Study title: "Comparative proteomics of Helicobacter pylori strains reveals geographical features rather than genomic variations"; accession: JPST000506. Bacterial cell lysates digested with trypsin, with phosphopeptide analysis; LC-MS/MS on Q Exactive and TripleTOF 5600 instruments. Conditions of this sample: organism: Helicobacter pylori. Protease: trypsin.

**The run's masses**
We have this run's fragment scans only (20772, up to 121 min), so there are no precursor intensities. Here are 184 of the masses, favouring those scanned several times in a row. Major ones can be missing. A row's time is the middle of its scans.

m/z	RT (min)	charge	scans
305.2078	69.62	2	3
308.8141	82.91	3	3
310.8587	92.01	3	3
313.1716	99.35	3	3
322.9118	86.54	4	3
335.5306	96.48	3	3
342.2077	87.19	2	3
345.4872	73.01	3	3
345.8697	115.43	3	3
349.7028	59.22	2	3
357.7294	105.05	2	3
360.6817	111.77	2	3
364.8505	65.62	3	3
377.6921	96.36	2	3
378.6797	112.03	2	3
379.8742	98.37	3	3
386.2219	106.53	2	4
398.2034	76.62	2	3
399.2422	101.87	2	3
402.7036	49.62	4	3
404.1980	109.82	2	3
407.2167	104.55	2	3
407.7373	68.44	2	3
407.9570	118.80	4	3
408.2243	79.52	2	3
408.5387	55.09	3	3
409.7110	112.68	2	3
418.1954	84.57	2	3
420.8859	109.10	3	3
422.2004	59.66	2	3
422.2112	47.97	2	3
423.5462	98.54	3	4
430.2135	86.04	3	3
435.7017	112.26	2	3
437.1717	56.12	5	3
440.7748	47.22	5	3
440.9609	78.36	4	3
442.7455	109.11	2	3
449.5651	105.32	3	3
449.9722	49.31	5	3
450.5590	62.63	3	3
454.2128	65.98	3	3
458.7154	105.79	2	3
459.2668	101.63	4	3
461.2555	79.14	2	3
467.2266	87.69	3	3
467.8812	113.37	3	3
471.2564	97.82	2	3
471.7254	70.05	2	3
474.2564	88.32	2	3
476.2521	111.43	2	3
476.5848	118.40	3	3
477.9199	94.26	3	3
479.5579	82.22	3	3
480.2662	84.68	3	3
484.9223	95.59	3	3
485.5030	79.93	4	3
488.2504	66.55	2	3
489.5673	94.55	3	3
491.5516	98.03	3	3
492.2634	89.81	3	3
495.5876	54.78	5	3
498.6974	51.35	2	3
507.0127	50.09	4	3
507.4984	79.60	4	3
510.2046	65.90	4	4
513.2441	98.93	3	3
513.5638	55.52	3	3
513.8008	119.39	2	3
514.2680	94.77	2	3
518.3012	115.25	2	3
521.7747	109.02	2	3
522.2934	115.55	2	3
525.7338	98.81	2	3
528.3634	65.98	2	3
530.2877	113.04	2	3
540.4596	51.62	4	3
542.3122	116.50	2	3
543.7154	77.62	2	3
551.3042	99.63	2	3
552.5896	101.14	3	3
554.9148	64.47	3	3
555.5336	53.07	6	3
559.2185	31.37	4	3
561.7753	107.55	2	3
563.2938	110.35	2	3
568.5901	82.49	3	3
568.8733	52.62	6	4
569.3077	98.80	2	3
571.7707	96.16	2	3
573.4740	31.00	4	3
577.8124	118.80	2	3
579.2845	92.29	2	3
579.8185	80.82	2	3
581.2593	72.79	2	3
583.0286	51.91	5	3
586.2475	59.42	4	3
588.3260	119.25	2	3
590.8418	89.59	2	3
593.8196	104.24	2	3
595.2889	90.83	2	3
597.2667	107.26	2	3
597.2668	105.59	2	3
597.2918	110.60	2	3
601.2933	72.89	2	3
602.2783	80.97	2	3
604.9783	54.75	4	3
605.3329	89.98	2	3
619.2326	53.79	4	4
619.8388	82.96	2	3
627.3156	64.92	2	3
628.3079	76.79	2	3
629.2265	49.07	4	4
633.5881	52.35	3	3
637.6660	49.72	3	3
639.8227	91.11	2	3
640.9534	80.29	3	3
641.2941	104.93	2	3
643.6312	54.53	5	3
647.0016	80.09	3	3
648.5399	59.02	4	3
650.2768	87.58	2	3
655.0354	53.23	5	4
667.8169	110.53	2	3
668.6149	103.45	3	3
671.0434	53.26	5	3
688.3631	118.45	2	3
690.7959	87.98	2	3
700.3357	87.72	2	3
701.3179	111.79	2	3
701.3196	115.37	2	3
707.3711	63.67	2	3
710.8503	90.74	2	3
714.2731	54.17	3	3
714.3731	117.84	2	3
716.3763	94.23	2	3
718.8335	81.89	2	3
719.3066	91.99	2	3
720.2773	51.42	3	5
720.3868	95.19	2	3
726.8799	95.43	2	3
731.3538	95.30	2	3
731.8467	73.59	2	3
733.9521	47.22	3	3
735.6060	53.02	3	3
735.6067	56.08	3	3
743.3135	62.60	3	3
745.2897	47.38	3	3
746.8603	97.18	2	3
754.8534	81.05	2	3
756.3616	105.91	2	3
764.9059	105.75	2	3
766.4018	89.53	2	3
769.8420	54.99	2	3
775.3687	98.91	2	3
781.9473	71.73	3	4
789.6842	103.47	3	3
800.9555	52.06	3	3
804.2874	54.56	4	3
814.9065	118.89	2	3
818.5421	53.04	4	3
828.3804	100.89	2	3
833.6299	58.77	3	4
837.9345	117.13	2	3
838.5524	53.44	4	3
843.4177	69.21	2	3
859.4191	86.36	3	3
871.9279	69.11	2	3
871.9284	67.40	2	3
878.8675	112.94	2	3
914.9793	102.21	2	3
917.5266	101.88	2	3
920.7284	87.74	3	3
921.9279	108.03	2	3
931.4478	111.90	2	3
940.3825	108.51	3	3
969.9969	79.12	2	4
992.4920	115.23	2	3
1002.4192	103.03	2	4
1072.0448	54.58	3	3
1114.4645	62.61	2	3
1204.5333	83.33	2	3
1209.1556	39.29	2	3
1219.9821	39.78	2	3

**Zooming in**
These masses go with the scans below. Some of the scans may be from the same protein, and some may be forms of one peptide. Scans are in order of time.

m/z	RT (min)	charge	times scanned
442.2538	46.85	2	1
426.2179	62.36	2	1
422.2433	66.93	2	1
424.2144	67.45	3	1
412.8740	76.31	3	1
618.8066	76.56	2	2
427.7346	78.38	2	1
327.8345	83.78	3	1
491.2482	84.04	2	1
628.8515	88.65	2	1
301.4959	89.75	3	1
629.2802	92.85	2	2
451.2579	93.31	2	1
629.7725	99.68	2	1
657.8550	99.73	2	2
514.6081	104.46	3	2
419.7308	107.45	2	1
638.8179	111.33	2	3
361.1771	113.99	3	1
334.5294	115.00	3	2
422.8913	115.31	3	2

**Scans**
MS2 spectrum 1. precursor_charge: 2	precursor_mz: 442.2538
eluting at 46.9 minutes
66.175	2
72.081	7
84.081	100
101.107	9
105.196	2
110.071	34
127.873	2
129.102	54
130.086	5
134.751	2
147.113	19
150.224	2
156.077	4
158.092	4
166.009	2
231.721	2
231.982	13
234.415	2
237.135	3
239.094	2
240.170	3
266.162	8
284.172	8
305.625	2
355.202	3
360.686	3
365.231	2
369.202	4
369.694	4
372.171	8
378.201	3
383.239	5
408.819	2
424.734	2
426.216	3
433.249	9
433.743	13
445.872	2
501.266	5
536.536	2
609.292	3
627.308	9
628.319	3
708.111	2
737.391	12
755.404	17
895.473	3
Peptide matches:
1. KKEDVHK (0.98)
Protein: Small ribosomal subunit protein uS7 (rpsG, P66609)
What each peak is: immonium K-17 84.081, y1-18 129.102, immonium H 110.071, y1 147.113, y6 755.404, p-17^2 433.743, b6 737.391, a1 101.107, y5 627.308, p-18^2 433.249, y2 284.172, y2-18 266.162, immonium V 72.081, y3 383.239, y1-17 130.086, b4 501.266, b6^2 369.202, y6-17^2 369.694, y5-18 609.292, b2-17 240.170, y6^2 378.201, b6-17^2 360.686, int(VH) 237.135, y3-18 365.231

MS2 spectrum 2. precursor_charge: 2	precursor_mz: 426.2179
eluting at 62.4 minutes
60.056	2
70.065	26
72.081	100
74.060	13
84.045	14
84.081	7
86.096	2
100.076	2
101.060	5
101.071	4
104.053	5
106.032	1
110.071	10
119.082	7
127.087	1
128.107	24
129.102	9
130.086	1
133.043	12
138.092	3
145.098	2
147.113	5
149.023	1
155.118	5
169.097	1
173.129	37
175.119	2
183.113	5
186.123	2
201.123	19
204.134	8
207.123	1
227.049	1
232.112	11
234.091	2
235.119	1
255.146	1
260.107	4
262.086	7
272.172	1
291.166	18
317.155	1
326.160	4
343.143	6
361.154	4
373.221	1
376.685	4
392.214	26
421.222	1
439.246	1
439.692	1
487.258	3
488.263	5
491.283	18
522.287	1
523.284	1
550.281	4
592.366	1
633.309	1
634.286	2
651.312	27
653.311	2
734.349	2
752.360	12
Peptide matches:
1. VTC(cam)VTSGK (0.99)
Protein: Large ribosomal subunit protein bL31 (rpmE, P66185)
What each peak is: immonium V 72.081, a2 173.129, y6 651.312, y4 392.214, b2 201.123, y3 291.166, y5 491.283, immonium T 74.060, y7 752.360, immonium C(cam) 133.043, int(C(cam)V-28) 232.112, y1-18 129.102, y2 204.134, immonium K-17 84.081, int(TC(cam)) 262.086, b3-18 343.143, y1 147.113, b2-18 183.113, y6^2 326.160, b3 361.154, int(C(cam)V) 260.107, y7^2 376.685, int(TC(cam)-28) 234.091, y6-17 634.286, y2-18 186.123, y7-18 734.349, y6-18^2 317.155, y1-17 130.086

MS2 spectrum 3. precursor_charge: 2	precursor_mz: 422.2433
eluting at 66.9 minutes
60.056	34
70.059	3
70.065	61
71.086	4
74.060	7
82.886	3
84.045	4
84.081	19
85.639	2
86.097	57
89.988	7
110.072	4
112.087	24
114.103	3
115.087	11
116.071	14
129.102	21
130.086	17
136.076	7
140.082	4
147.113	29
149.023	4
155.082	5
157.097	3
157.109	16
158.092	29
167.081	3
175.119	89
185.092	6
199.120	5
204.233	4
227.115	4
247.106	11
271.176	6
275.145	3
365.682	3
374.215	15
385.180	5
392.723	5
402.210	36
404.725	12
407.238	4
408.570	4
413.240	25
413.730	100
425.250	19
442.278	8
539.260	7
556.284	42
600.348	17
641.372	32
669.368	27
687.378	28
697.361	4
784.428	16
Peptide matches:
1. RSSAPGLR (0.98)
Protein: Succinyldiaminopimelate transaminase (F7218_07455, A0A7K1P1V2)
What each peak is: p-17^2 413.730, y1 175.119, immonium P 70.065, immonium L/I 86.097, b6 556.284, b4 402.210, a7 641.372, y1-17 158.092, y7 687.378, b7 669.368, p-18^2 413.240, immonium R-17 112.087, y4-17 425.250, y6 600.348, y1-18 157.109, a4 374.215, y4 442.278, b6-17 539.260, y2-17 271.176, int(PG) 155.082, b4-17 385.180, b2-17 227.115

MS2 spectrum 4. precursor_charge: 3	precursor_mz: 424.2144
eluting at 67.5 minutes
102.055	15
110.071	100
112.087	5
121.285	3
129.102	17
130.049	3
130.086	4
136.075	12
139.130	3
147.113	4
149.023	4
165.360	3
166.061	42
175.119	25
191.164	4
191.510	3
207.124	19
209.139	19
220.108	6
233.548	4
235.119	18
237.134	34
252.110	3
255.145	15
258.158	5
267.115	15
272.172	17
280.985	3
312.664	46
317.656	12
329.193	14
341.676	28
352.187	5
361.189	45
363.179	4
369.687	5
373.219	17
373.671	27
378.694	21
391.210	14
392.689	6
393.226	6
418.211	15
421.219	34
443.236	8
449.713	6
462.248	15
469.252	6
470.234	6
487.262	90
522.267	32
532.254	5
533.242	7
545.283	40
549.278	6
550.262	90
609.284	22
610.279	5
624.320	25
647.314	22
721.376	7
Peptide matches:
1. RTYQ(deam)PHNTPR (0.99)
Protein: Large ribosomal subunit protein bL34 (rpmH, P66246)
What each peak is: immonium H 110.071, y4 487.262, b4 550.262, y5^2 312.664, y6^2 361.189, b3 421.219, a4 522.267, y5 624.320, y1 175.119, b5 647.314, int(PH-28) 207.124, int(PH) 235.119, y2 272.172, y3 373.219, p-18^3 418.211, y2-17 255.145, immonium Y 136.075, y6 721.376, b6^2 392.689, y4-18 469.252, a3 393.226, b7^2 449.713, y4-17 470.234, b4-18 532.254, immonium R-17 112.087, y6-18^2 352.187, b2 258.158, int(HN) 252.110

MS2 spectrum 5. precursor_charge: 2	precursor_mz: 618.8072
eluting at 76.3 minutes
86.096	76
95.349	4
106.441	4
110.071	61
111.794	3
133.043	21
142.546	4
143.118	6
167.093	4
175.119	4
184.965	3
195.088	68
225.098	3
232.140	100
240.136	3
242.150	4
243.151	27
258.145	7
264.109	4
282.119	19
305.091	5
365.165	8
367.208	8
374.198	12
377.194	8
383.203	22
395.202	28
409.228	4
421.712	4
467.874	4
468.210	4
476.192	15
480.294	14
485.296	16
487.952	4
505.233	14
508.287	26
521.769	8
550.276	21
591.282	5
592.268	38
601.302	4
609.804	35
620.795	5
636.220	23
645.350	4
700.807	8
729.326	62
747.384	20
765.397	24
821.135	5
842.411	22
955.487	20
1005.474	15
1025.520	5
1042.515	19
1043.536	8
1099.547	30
Peptide matches:
1. HGSLIHSASDGR (0.99)
Protein: Metalloendopeptidase like protein (NCTC13338_01021, A0A377IRH3)
What each peak is: y2 232.140, immonium L/I 86.096, b2 195.088, y7 729.326, immonium H 110.071, y6 592.268, p-18^2 609.804, y11 1099.547, b4 395.202, b5 508.287, y8 842.411, y11^2 550.276, y9 955.487, y10 1042.515, b3 282.119, b10 1005.474, a5 480.294, y5 505.233, b4-18 377.194, y10^2 521.769, a4 367.208, y7^2 365.165, int(GSL) 258.145, y10-17 1025.520, a2 167.093, b6 645.350, b3-18 264.109, y8^2 421.712, y1 175.119, int(HS) 225.098, int(GSL-18) 240.136

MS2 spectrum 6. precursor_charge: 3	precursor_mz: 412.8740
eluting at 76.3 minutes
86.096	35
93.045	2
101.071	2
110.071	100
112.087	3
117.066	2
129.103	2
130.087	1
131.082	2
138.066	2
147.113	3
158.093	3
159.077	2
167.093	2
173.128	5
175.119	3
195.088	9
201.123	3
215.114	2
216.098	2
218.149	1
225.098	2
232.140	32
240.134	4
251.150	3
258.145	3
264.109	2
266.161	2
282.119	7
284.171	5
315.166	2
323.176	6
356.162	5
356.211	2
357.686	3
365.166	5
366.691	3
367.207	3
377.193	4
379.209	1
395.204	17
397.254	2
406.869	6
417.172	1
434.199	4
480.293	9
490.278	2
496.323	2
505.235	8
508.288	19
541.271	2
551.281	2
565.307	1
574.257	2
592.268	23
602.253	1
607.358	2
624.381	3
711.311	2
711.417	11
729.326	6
The same neutral mass as scan 5, in a different charge state and at about the same time. Shared peaks include scan 5's b4, b5, y1, y2, y5, y6, y7 and y7^2.
Peptide matches:
1. HGSLIHSASDGR (0.99)
Protein: Metalloendopeptidase like protein (NCTC13338_01021, A0A377IRH3)
What each peak is: immonium H 110.071, immonium L/I 86.096, y2 232.140, y6 592.268, b5 508.288, b4 395.204, b2 195.088, a5 480.293, y5 505.235, b3 282.119, p-18^3 406.869, b6^2 323.176, y7 729.326, y7^2 365.166, y7-18^2 356.162, int(SL-28) 173.128, int(GSL-18) 240.134, y4 434.199, b4-18 377.193, y1 175.119, b7^2 366.691, b7-18^2 357.686, y1-17 158.093, a4 367.207, int(GSL) 258.145, int(SL) 201.123, immonium R-17 112.087, int(IH) 251.150, int(HS) 225.098, a2 167.093, y6-18 574.257, y2-17 215.114, b5-18 490.278, b3-18 264.109, int(SA-28) 131.082, y11-18^2 541.271, y7-18 711.311, int(SA) 159.077, y4-17 417.172

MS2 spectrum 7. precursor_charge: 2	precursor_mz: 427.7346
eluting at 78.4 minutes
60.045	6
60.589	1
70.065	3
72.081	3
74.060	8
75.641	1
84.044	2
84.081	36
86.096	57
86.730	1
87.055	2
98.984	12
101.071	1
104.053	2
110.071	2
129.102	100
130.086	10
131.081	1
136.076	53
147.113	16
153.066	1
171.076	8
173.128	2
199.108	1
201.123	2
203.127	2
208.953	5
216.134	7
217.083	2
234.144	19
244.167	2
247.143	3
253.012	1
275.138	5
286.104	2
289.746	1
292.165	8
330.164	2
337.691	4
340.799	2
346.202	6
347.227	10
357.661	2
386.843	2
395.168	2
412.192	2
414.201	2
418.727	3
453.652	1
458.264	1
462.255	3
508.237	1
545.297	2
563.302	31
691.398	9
Peptide matches:
1. YKTDLSK (0.99)
Protein: Thioredoxin fold domain-containing protein (HGK51_05095, A0ABD7CDU5) (or a close relative)
What each peak is: y1-18 129.102, immonium L/I 86.096, immonium Y 136.076, immonium K-17 84.081, y5 563.302, y2 234.144, y1 147.113, y1-17 130.086, y3 347.227, y6 691.398, immonium T 74.060, b2 292.165, y2-18 216.134, y6^2 346.202, immonium S 60.045, b2-17 275.138, y6-17^2 337.691, p-18^2 418.727, y4 462.255, int(TD) 217.083, int(LS-28) 173.128, int(TDL) 330.164, y5-18 545.297, int(LS) 201.123, b4 508.237

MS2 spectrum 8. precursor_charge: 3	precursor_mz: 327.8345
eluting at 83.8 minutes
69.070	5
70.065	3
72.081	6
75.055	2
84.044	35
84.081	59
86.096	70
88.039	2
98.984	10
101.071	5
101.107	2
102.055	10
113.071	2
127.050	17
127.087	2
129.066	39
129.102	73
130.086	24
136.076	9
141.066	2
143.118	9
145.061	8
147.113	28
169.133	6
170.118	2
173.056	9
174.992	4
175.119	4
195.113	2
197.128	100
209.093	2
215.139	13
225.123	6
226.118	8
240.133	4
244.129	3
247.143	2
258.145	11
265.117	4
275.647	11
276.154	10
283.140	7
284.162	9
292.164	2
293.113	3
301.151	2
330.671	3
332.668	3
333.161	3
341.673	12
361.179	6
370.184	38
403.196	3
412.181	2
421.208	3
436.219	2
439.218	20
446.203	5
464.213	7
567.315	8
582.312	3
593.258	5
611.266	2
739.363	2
Peptide matches:
1. EIGDKYEK (0.99)
Protein: 2-oxoglutarate synthase subunit alpha (BIZ48_02815, A0A0K9MSJ2)
What each peak is: y1-18 129.102, immonium L/I 86.096, immonium K-17 84.081, y6^2 370.184, immonium E-18 84.044, y1 147.113, y1-17 130.086, y3 439.218, a2 215.139, y5^2 341.673, y2-18 258.145, y4-17^2 275.647, a1 102.055, y2 276.154, immonium Y 136.076, y4^2 284.162, y4 567.315, int(GDKY) 464.213, b2-18 225.123, y6-18^2 361.179, y5-17^2 333.161, y5-18^2 332.668, y3-18 421.208, immonium D 88.039, immonium K 101.107, int(GDK) 301.151, y6 739.363

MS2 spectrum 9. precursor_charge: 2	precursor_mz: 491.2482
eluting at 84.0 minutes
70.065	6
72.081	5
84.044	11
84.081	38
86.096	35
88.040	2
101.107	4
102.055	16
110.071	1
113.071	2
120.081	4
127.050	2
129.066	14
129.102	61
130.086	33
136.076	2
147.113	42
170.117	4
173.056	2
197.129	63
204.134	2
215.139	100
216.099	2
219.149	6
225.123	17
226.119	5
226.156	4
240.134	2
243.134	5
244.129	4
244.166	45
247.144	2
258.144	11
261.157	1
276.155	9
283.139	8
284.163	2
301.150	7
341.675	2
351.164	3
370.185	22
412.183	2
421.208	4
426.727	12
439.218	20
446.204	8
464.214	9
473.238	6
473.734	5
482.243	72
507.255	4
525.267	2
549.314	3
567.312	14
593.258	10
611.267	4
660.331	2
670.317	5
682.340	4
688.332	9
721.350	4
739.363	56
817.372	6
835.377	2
The same neutral mass as scan 8, at another charge and at about the same time. Recurring here: scan 8's y1, y2, y3, y4, y4^2, y5^2, y6 and y6^2.
Peptide matches:
1. EIGDKYEK (0.99)
Protein: 2-oxoglutarate synthase subunit alpha (BIZ48_02815, A0A0K9MSJ2)
What each peak is: a2 215.139, p-18^2 482.243, y1-18 129.102, y6 739.363, y1 147.113, immonium K-17 84.081, immonium L/I 86.096, y1-17 130.086, y6^2 370.185, y3 439.218, b2-18 225.123, a1 102.055, y4 567.312, y7^2 426.727, y2-18 258.144, immonium E-18 84.044, int(GDKY) 464.214, b6-18 688.332, y2 276.155, int(GDK) 301.150, b7-18 817.372, b2 243.134, y5 682.340, y6-18 721.350, y3-18 421.208, immonium K 101.107, int(DK) 244.129, b7 835.377, immonium Y 136.076, immonium D 88.040, y5^2 341.675, int(GD) 173.056, y4^2 284.163, b5-18 525.267

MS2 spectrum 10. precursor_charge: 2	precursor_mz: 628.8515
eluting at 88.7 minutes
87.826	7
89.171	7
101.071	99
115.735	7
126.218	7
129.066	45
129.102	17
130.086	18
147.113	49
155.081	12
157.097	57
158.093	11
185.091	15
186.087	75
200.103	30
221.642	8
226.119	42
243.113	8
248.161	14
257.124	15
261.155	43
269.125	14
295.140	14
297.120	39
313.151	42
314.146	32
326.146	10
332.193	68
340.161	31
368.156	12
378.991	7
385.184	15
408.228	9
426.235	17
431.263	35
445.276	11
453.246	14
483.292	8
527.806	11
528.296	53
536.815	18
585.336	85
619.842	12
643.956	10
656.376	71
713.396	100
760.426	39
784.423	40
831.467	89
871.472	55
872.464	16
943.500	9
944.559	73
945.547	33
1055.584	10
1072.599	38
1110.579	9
Peptide matches:
1. SPQLASRPTATK (0.99)
Protein: Adhesin (alpB, A0PAR3)
What each peak is: immonium Q 101.071, y8 831.467, y11^2 585.336, y9 944.559, y6-17 656.376, a2 157.097, y10-17^2 528.296, y1 147.113, b3 313.151, int(PQ) 226.119, y7 760.426, y10 1072.599, y10^2 536.815, y1-17 130.086, y1-18 129.102, b4 426.235, b2 185.091, b3-18 295.140, y2 248.161, p-18^2 619.842, y10-18^2 527.806, y10-17 1055.584, b4-18 408.228, b11 1110.579

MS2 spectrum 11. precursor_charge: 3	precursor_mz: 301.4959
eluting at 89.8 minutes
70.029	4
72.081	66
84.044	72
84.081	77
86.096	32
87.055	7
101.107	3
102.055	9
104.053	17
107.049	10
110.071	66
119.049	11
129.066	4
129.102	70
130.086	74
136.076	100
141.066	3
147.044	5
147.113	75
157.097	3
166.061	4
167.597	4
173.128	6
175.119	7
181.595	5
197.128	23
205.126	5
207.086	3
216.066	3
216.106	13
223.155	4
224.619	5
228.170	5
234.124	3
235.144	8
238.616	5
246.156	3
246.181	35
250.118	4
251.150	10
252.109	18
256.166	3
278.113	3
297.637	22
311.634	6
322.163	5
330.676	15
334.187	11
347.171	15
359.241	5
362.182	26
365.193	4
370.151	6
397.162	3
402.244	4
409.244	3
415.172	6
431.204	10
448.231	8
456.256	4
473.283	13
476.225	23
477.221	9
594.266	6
Peptide matches:
1. ELHNYVK (0.90)
Protein: a variant or close relative of Thioredoxin fold domain-containing protein (HGK51_05095, A0ABD7CDU5)
What each peak is: immonium Y 136.076, immonium K-17 84.081, y1 147.113, y1-17 130.086, immonium E-18 84.044, y1-18 129.102, immonium V 72.081, immonium H 110.071, y2 246.181, immonium L/I 86.096, b3-18 362.182, b4-18 476.225, int(HN) 252.109, y5^2 330.676, int(LH) 251.150, a1 102.055, immonium N 87.055, int(HNY) 415.172, y3^2 205.126, b3-18^2 181.595, y2-18 228.170, y5-17^2 322.163, b4-18^2 238.616, int(NY-28) 250.118, int(LHN) 365.193, int(LH-28) 223.155, int(NY) 278.113, y3 409.244, immonium K 101.107

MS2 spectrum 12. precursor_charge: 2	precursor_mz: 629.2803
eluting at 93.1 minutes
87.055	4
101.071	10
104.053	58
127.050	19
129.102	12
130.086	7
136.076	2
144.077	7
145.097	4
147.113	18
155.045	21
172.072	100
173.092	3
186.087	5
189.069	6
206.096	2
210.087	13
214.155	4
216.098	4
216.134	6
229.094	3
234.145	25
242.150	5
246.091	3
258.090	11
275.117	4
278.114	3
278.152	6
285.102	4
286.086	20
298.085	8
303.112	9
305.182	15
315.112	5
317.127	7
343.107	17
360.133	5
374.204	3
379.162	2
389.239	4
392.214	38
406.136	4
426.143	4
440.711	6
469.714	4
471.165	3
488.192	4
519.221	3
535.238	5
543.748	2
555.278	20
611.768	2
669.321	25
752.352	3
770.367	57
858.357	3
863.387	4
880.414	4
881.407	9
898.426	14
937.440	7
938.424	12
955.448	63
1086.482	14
Peptide matches:
1. GNMGQTNYSASK (0.99)
Protein: 3-oxoacyl-[acyl-carrier-protein] reductase (BB451_05060, A0AB73QD14)
What each peak is: b2 172.072, y9 955.448, immonium M 104.053, y7 770.367, y4 392.214, y6 669.321, y2 234.145, b2-17 155.045, y5 555.278, b3-17 286.086, y1 147.113, b4-17 343.107, y3 305.182, y10 1086.482, y8 898.426, y1-18 129.102, y9-17 938.424, immonium Q 101.071, b3 303.112, y8-17 881.407, y9-18 937.440, y1-17 130.086, int(MGQ) 317.127, a2 144.077, y8-18^2 440.711, y2-18 216.134, int(MG) 189.069, b4 360.133, int(GQ) 186.087, y10-17^2 535.238, immonium N 87.055, b3-18 285.102, int(TN) 216.098, b5 488.192, y9-17^2 469.714, y8-18 880.414, a3 275.117, b5-17 471.165, int(NY) 278.114, y4-18 374.204, int(NM) 246.091, y7-18 752.352, y10^2 543.748, immonium Y 136.076, int(TNY) 379.162

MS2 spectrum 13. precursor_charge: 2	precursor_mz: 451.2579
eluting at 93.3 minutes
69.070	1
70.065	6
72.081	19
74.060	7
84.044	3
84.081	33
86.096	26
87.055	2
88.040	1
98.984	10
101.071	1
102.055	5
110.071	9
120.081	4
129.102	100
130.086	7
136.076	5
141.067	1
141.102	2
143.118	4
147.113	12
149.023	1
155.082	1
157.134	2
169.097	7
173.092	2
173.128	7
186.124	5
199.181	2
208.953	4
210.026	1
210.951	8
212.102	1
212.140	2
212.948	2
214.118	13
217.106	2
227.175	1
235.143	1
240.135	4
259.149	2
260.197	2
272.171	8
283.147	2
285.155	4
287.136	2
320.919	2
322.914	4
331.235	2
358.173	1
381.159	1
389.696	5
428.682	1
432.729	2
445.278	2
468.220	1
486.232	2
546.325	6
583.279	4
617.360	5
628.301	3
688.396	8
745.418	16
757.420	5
Peptide matches:
1. (cam)-VGAATNALK (0.85)
Protein: Aspartate-semialdehyde dehydrogenase (asd, O25801)
What each peak is: a1 129.102, immonium K-17 84.081, immonium L/I 86.096, immonium V 72.081, y8 745.418, b2 214.118, y1 147.113, y7 688.396, y1-17 130.086, immonium T 74.060, y5 546.325, a2 186.124, y6 617.360, b3 285.155, y3 331.235, y2 260.197, int(ATN) 287.136, y4 445.278, immonium N 87.055, int(AT) 173.092, int(AT-18) 155.082, int(AATN) 358.173

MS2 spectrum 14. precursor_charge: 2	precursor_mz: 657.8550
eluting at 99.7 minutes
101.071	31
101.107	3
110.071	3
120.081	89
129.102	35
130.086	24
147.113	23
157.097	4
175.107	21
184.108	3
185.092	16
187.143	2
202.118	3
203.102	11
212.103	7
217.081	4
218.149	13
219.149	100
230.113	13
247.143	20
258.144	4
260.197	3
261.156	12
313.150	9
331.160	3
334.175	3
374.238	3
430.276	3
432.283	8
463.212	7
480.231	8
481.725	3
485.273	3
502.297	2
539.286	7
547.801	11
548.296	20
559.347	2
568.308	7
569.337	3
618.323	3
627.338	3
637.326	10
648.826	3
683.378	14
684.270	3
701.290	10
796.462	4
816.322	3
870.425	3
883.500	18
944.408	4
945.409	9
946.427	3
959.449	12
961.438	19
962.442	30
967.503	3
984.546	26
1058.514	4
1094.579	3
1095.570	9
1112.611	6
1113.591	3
Peptide matches:
1. TTQTSINHTLAK (0.99)
Protein: a variant or close relative of Flagellar hook-length control protein FliK (DD776_04890, A0A496JAF0)
What each peak is: y1-18 129.102, immonium Q 101.071, y9 984.546, y1-17 130.086, y1 147.113, a2 175.107, y10-17^2 548.296, y8 883.500, b2-18 185.092, y6 683.378, y2 218.149, y10-18^2 547.801, b2 203.102, y10-17 1095.570, b3-18 313.150, y4 432.283, y10 1112.611, y7 796.462, y9-17 967.503, immonium K 101.107, immonium H 110.071, b3 331.160, y5 569.337, y10-18 1094.579

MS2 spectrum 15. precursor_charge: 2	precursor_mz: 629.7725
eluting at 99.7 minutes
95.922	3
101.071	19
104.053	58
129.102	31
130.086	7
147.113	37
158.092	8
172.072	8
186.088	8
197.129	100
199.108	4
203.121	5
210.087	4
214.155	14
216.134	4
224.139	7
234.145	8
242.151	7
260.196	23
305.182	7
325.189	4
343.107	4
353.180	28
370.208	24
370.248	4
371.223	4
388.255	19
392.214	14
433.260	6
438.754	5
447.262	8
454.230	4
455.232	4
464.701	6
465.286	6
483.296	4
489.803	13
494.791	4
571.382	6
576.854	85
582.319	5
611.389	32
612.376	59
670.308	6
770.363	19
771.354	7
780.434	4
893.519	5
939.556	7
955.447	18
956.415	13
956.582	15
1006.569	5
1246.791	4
Compared with scan 12, this peptide measures about 0.98 Da heavier. The peaks in common include that scan's y1, y2, y3, y4, y7 and y9.
Peptide matches:
1. GN(deam)MGQTNYSASK (0.75)
2. GNMGQTN(deam)YSASK (0.15)
The fragments leave the site open.
Protein: 3-oxoacyl-[acyl-carrier-protein] reductase (BB451_05060, A0AB73QD14)
What each peak is (best match): immonium M 104.053, y1 147.113, y1-18 129.102, immonium Q 101.071, y7 770.363, y9 955.447, y4 392.214, y2 234.145, y3 305.182, y1-17 130.086, b4-18 343.107, y2-18 216.134

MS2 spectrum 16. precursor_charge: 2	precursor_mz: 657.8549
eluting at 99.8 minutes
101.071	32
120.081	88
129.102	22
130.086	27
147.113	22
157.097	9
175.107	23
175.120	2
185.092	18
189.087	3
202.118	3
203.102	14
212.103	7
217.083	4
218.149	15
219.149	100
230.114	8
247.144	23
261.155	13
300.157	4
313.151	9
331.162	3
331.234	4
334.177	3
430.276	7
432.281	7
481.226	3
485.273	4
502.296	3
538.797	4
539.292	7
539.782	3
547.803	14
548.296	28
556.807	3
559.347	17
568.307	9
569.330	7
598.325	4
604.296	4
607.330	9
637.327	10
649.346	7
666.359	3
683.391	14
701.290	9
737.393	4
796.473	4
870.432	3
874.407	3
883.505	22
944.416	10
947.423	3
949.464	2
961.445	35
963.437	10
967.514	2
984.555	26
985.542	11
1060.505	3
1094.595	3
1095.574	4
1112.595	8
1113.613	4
The same precursor as scan 14 and at about the same time. Recurring here: that scan's y2, y4, y5, y6, y7, y8, y9 and y10.
Peptide matches:
1. TTQTSINHTLAK (0.99)
Protein: a variant or close relative of Flagellar hook-length control protein FliK (DD776_04890, A0A496JAF0)
What each peak is: immonium Q 101.071, y10-17^2 548.296, y1-17 130.086, y9 984.555, a2 175.107, y1 147.113, y1-18 129.102, y8 883.505, b2-18 185.092, y2 218.149, y6 683.391, y10-18^2 547.803, b2 203.102, y11^2 607.330, b3-18 313.151, y10 1112.595, y5 569.330, p-17^2 649.346, y4 432.281, y11-18^2 598.325, y10-17 1095.574, y3 331.234, y7 796.473, y10^2 556.807, y10-18 1094.595, b3 331.162, y6-17 666.359, y9-17 967.514

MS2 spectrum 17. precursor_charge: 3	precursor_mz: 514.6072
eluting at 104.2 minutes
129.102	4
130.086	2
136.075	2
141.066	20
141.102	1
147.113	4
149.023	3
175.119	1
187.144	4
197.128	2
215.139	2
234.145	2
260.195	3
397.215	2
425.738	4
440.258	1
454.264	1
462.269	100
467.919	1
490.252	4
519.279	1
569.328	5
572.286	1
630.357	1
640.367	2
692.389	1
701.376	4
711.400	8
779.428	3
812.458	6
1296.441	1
Peptide matches: no confident match

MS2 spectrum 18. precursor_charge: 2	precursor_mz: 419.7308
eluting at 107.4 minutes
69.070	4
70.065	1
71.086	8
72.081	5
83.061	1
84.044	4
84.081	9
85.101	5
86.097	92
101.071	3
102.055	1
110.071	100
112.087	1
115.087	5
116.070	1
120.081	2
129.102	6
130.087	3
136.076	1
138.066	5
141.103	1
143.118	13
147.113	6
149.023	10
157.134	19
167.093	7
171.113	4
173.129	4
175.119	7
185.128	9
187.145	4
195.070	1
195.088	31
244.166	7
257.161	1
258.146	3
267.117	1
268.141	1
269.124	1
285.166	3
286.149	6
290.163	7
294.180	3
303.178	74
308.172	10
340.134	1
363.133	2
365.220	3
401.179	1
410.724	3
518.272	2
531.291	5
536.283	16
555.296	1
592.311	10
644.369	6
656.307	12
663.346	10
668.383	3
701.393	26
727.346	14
Peptide matches:
1. HGILDQR (0.98)
Protein: DNA polymerase III subunit alpha (dnaE, Q9ZJF9)
What each peak is: immonium H 110.071, immonium L/I 86.097, y2 303.178, b2 195.088, y6 701.393, b5 536.283, int(GI-28) 143.118, b3 308.172, y1 175.119, b3-18 290.163, a2 167.093, y5 644.369, y2-17 286.149, y4 531.291, int(GI) 171.113, immonium Q-17 84.044, y2-18 285.166, immonium Q 101.071, p-18^2 410.724, b5-18 518.272, immonium R-17 112.087, y3-17 401.179

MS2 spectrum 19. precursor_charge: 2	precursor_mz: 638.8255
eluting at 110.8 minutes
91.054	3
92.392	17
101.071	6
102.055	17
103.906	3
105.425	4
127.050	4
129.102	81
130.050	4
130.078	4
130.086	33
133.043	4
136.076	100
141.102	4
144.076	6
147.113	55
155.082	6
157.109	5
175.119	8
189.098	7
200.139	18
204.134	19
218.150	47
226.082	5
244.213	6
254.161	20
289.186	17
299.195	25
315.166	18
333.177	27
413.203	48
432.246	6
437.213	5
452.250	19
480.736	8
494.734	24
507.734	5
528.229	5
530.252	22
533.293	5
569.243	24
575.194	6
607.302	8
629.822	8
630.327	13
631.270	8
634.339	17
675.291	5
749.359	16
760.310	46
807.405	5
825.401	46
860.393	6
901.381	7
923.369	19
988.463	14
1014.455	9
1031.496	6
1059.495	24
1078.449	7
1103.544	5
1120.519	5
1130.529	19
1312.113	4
Peptide matches:
1. RPHYGVDYAAK (0.99)
Protein: Metalloendopeptidase like protein (NCTC13338_01021, A0A377IRH3)
What each peak is: immonium Y 136.076, y1-18 129.102, y1 147.113, b7^2 413.203, y2 218.150, b7 825.401, y1-17 130.086, b9 1059.495, b8^2 494.734, b9^2 530.252, b2 254.161, y4 452.250, b10 1130.529, y2-18 200.139, y3 289.186, b8 988.463, p-18^2 629.822

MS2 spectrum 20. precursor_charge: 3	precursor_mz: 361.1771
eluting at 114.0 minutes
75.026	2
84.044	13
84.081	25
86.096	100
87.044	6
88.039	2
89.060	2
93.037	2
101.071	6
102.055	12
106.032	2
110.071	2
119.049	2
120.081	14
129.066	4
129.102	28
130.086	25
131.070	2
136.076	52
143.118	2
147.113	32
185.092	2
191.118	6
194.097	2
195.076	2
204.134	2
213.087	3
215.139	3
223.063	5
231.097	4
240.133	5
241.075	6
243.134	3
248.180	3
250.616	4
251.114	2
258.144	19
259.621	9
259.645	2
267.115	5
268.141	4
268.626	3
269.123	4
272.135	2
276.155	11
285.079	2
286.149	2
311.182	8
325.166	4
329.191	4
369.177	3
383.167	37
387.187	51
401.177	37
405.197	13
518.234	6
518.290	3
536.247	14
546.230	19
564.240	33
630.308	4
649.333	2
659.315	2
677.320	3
Peptide matches:
1. ERDYLEEK (0.99)
Protein: Helix-turn-helix domain-containing protein (C2R72_04895, A0A2T6VHI6)
What each peak is: immonium L/I 86.096, immonium Y 136.076, y3-18 387.187, b3-18 383.167, b3 401.177, b4 564.240, y1 147.113, y1-18 129.102, immonium K-17 84.081, y1-17 130.086, y2-18 258.144, b4-18 546.230, a4 536.247, y3 405.197, immonium E-18 84.044, a1 102.055, y2 276.155, b2-17 269.123, b2-18 268.141, int(LE) 243.134, int(LE-28) 215.139, b5 677.320, b2 286.149, int(RD) 272.135, a5 649.333, immonium D 88.039, y3-18^2 194.097, b5-18 659.315, y4^2 259.645

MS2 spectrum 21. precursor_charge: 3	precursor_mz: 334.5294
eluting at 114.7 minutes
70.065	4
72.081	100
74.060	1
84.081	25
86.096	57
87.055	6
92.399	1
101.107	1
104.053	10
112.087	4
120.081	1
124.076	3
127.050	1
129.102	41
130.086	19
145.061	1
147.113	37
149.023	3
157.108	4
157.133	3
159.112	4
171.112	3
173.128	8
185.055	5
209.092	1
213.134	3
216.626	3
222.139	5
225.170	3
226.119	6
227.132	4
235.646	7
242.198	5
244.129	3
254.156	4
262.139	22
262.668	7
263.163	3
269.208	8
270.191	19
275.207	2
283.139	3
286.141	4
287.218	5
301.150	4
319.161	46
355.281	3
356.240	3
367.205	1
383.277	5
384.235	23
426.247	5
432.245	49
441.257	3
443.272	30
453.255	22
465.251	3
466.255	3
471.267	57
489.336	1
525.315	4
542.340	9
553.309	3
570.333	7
Peptide matches:
1. RLNSVLGDK (0.99)
Protein: a variant or close relative of Aminopeptidase HP_1037 (HP_1037, O25681)
What each peak is: immonium V 72.081, immonium L/I 86.096, b4 471.267, y4 432.245, y3 319.161, y1-18 129.102, y1 147.113, a4 443.272, immonium K-17 84.081, b3 384.235, b4-18 453.255, y2 262.139, y1-17 130.086, b2 270.191, a5 542.340, b5 570.333, immonium N 87.055, a2 242.198, b4-18^2 227.132, immonium R-17 112.087, int(LGD) 286.141, y3-18 301.150, int(LG) 171.112, y2-18 244.129, y4^2 216.626, a3 356.240, b5-17 553.309, immonium K 101.107, y1^2 74.060, b3-17 367.205

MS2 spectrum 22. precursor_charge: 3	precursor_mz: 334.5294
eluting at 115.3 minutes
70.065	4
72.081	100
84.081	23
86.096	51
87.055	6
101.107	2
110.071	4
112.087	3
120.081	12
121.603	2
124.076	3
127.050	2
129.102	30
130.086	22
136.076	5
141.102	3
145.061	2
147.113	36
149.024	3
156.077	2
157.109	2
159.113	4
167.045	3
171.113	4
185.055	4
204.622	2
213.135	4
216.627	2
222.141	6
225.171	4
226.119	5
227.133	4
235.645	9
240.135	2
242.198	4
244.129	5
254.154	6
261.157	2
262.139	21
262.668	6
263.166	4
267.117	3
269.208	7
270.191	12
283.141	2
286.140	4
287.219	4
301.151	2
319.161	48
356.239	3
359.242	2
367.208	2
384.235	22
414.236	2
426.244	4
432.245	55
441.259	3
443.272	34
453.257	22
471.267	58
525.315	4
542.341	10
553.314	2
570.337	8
The same precursor as scan 21. Recurring here: scan 21's b3, b4, b5, y1, y2, y3, y4 and y4^2.
Peptide matches:
1. RLNSVLGDK (0.99)
Protein: a variant or close relative of Aminopeptidase HP_1037 (HP_1037, O25681)
What each peak is: immonium V 72.081, b4 471.267, y4 432.245, immonium L/I 86.096, y3 319.161, y1 147.113, a4 443.272, y1-18 129.102, immonium K-17 84.081, b3 384.235, y1-17 130.086, b4-18 453.257, y2 262.139, b2 270.191, a5 542.341, b5 570.337, immonium N 87.055, y2-18 244.129, a2 242.198, b4-18^2 227.133, int(LG) 171.113, int(LGD) 286.140, a3 356.239, immonium R-17 112.087, b3-17 367.208, b5-17 553.314, y3-18 301.151, y4^2 216.627, y4-18 414.236, immonium K 101.107

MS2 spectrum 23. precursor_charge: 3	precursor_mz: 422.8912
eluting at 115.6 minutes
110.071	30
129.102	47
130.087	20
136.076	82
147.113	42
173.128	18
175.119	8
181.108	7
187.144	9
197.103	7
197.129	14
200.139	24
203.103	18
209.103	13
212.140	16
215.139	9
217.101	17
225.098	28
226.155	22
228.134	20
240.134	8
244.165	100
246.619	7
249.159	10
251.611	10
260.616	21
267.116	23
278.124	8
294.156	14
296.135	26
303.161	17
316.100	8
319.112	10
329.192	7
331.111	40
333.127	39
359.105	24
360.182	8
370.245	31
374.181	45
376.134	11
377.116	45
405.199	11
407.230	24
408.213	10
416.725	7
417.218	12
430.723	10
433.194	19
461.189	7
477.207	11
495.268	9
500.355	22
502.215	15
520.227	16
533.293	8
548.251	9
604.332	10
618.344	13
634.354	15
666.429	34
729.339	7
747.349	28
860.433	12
Peptide matches:
1. SHAHSLNIYPK (0.99)
Protein: Succinyldiaminopimelate transaminase (F7218_07455, A0A7K1P1V2)
What each peak is: y2 244.165, immonium Y 136.076, y1-18 129.102, b7^2 374.181, y1 147.113, immonium H 110.071, b2 225.098, b7 747.349, b3 296.135, y3 407.230, int(LN-28) 200.139, y2-18 226.155, b5^2 260.616, int(LN) 228.134, y1-17 130.087, b4 433.194, b4^2 217.101, b5 520.227, b5-18 502.215, y5 634.354, int(HA) 209.103, p-17^3 417.218, b8 860.433, a4 405.199, b5-18^2 251.611, b8^2 430.723, b3-18 278.124, int(HA-28) 181.108, b7-18 729.339, a2 197.103

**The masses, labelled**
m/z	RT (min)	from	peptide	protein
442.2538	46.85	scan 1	KKEDVHK	rpsG
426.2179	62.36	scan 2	VTC(cam)VTSGK	rpmE
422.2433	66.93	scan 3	RSSAPGLR	Succinyldiaminopimelate transaminase (A0A7K1P1V2)
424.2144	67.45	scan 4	RTYQ(deam)PHNTPR	rpmH
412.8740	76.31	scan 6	HGSLIHSASDGR	Metalloendopeptidase like protein (A0A377IRH3)
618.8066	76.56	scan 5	HGSLIHSASDGR	Metalloendopeptidase like protein (A0A377IRH3)
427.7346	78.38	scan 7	YKTDLSK	Thioredoxin fold domain-containing protein (A0ABD7CDU5) (or a close relative)
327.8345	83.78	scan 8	EIGDKYEK	2-oxoglutarate synthase subunit alpha (A0A0K9MSJ2)
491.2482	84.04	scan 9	EIGDKYEK	2-oxoglutarate synthase subunit alpha (A0A0K9MSJ2)
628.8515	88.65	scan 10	SPQLASRPTATK	alpB
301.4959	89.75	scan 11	ELHNYVK	a variant or close relative of Thioredoxin fold domain-containing protein (A0ABD7CDU5)
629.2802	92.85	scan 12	GNMGQTNYSASK	3-oxoacyl-[acyl-carrier-protein] reductase (A0AB73QD14)
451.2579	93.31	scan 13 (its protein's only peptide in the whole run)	(cam)-VGAATNALK	asd (rests on one peptide)
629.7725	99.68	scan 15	GN(deam)MGQTNYSASK (site uncertain)	3-oxoacyl-[acyl-carrier-protein] reductase (A0AB73QD14)
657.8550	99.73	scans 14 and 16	TTQTSINHTLAK	a variant or close relative of Flagellar hook-length control protein FliK (A0A496JAF0)
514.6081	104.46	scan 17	unknown	-
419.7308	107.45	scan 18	HGILDQR	dnaE
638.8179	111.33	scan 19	RPHYGVDYAAK	Metalloendopeptidase like protein (A0A377IRH3)
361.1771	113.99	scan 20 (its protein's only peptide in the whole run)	ERDYLEEK	Helix-turn-helix domain-containing protein (A0A2T6VHI6) (rests on one peptide)
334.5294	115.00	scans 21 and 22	RLNSVLGDK	a variant or close relative of HP_1037
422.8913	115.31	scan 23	SHAHSLNIYPK	Succinyldiaminopimelate transaminase (A0A7K1P1V2)

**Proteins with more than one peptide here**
- Scans 3 and 23: 2 peptides of Succinyldiaminopimelate transaminase (F7218_07455, A0A7K1P1V2). These scans cover residues 46-56 and 231-238 of its 375 residues.
- Scans 5, 6 and 19: 2 peptides of Metalloendopeptidase like protein (NCTC13338_01021, A0A377IRH3). These scans cover residues 260-282 of its 619 residues.
- Scans 7 and 11: 2 peptides of Thioredoxin fold domain-containing protein (HGK51_05095, A0ABD7CDU5) or of its close relatives.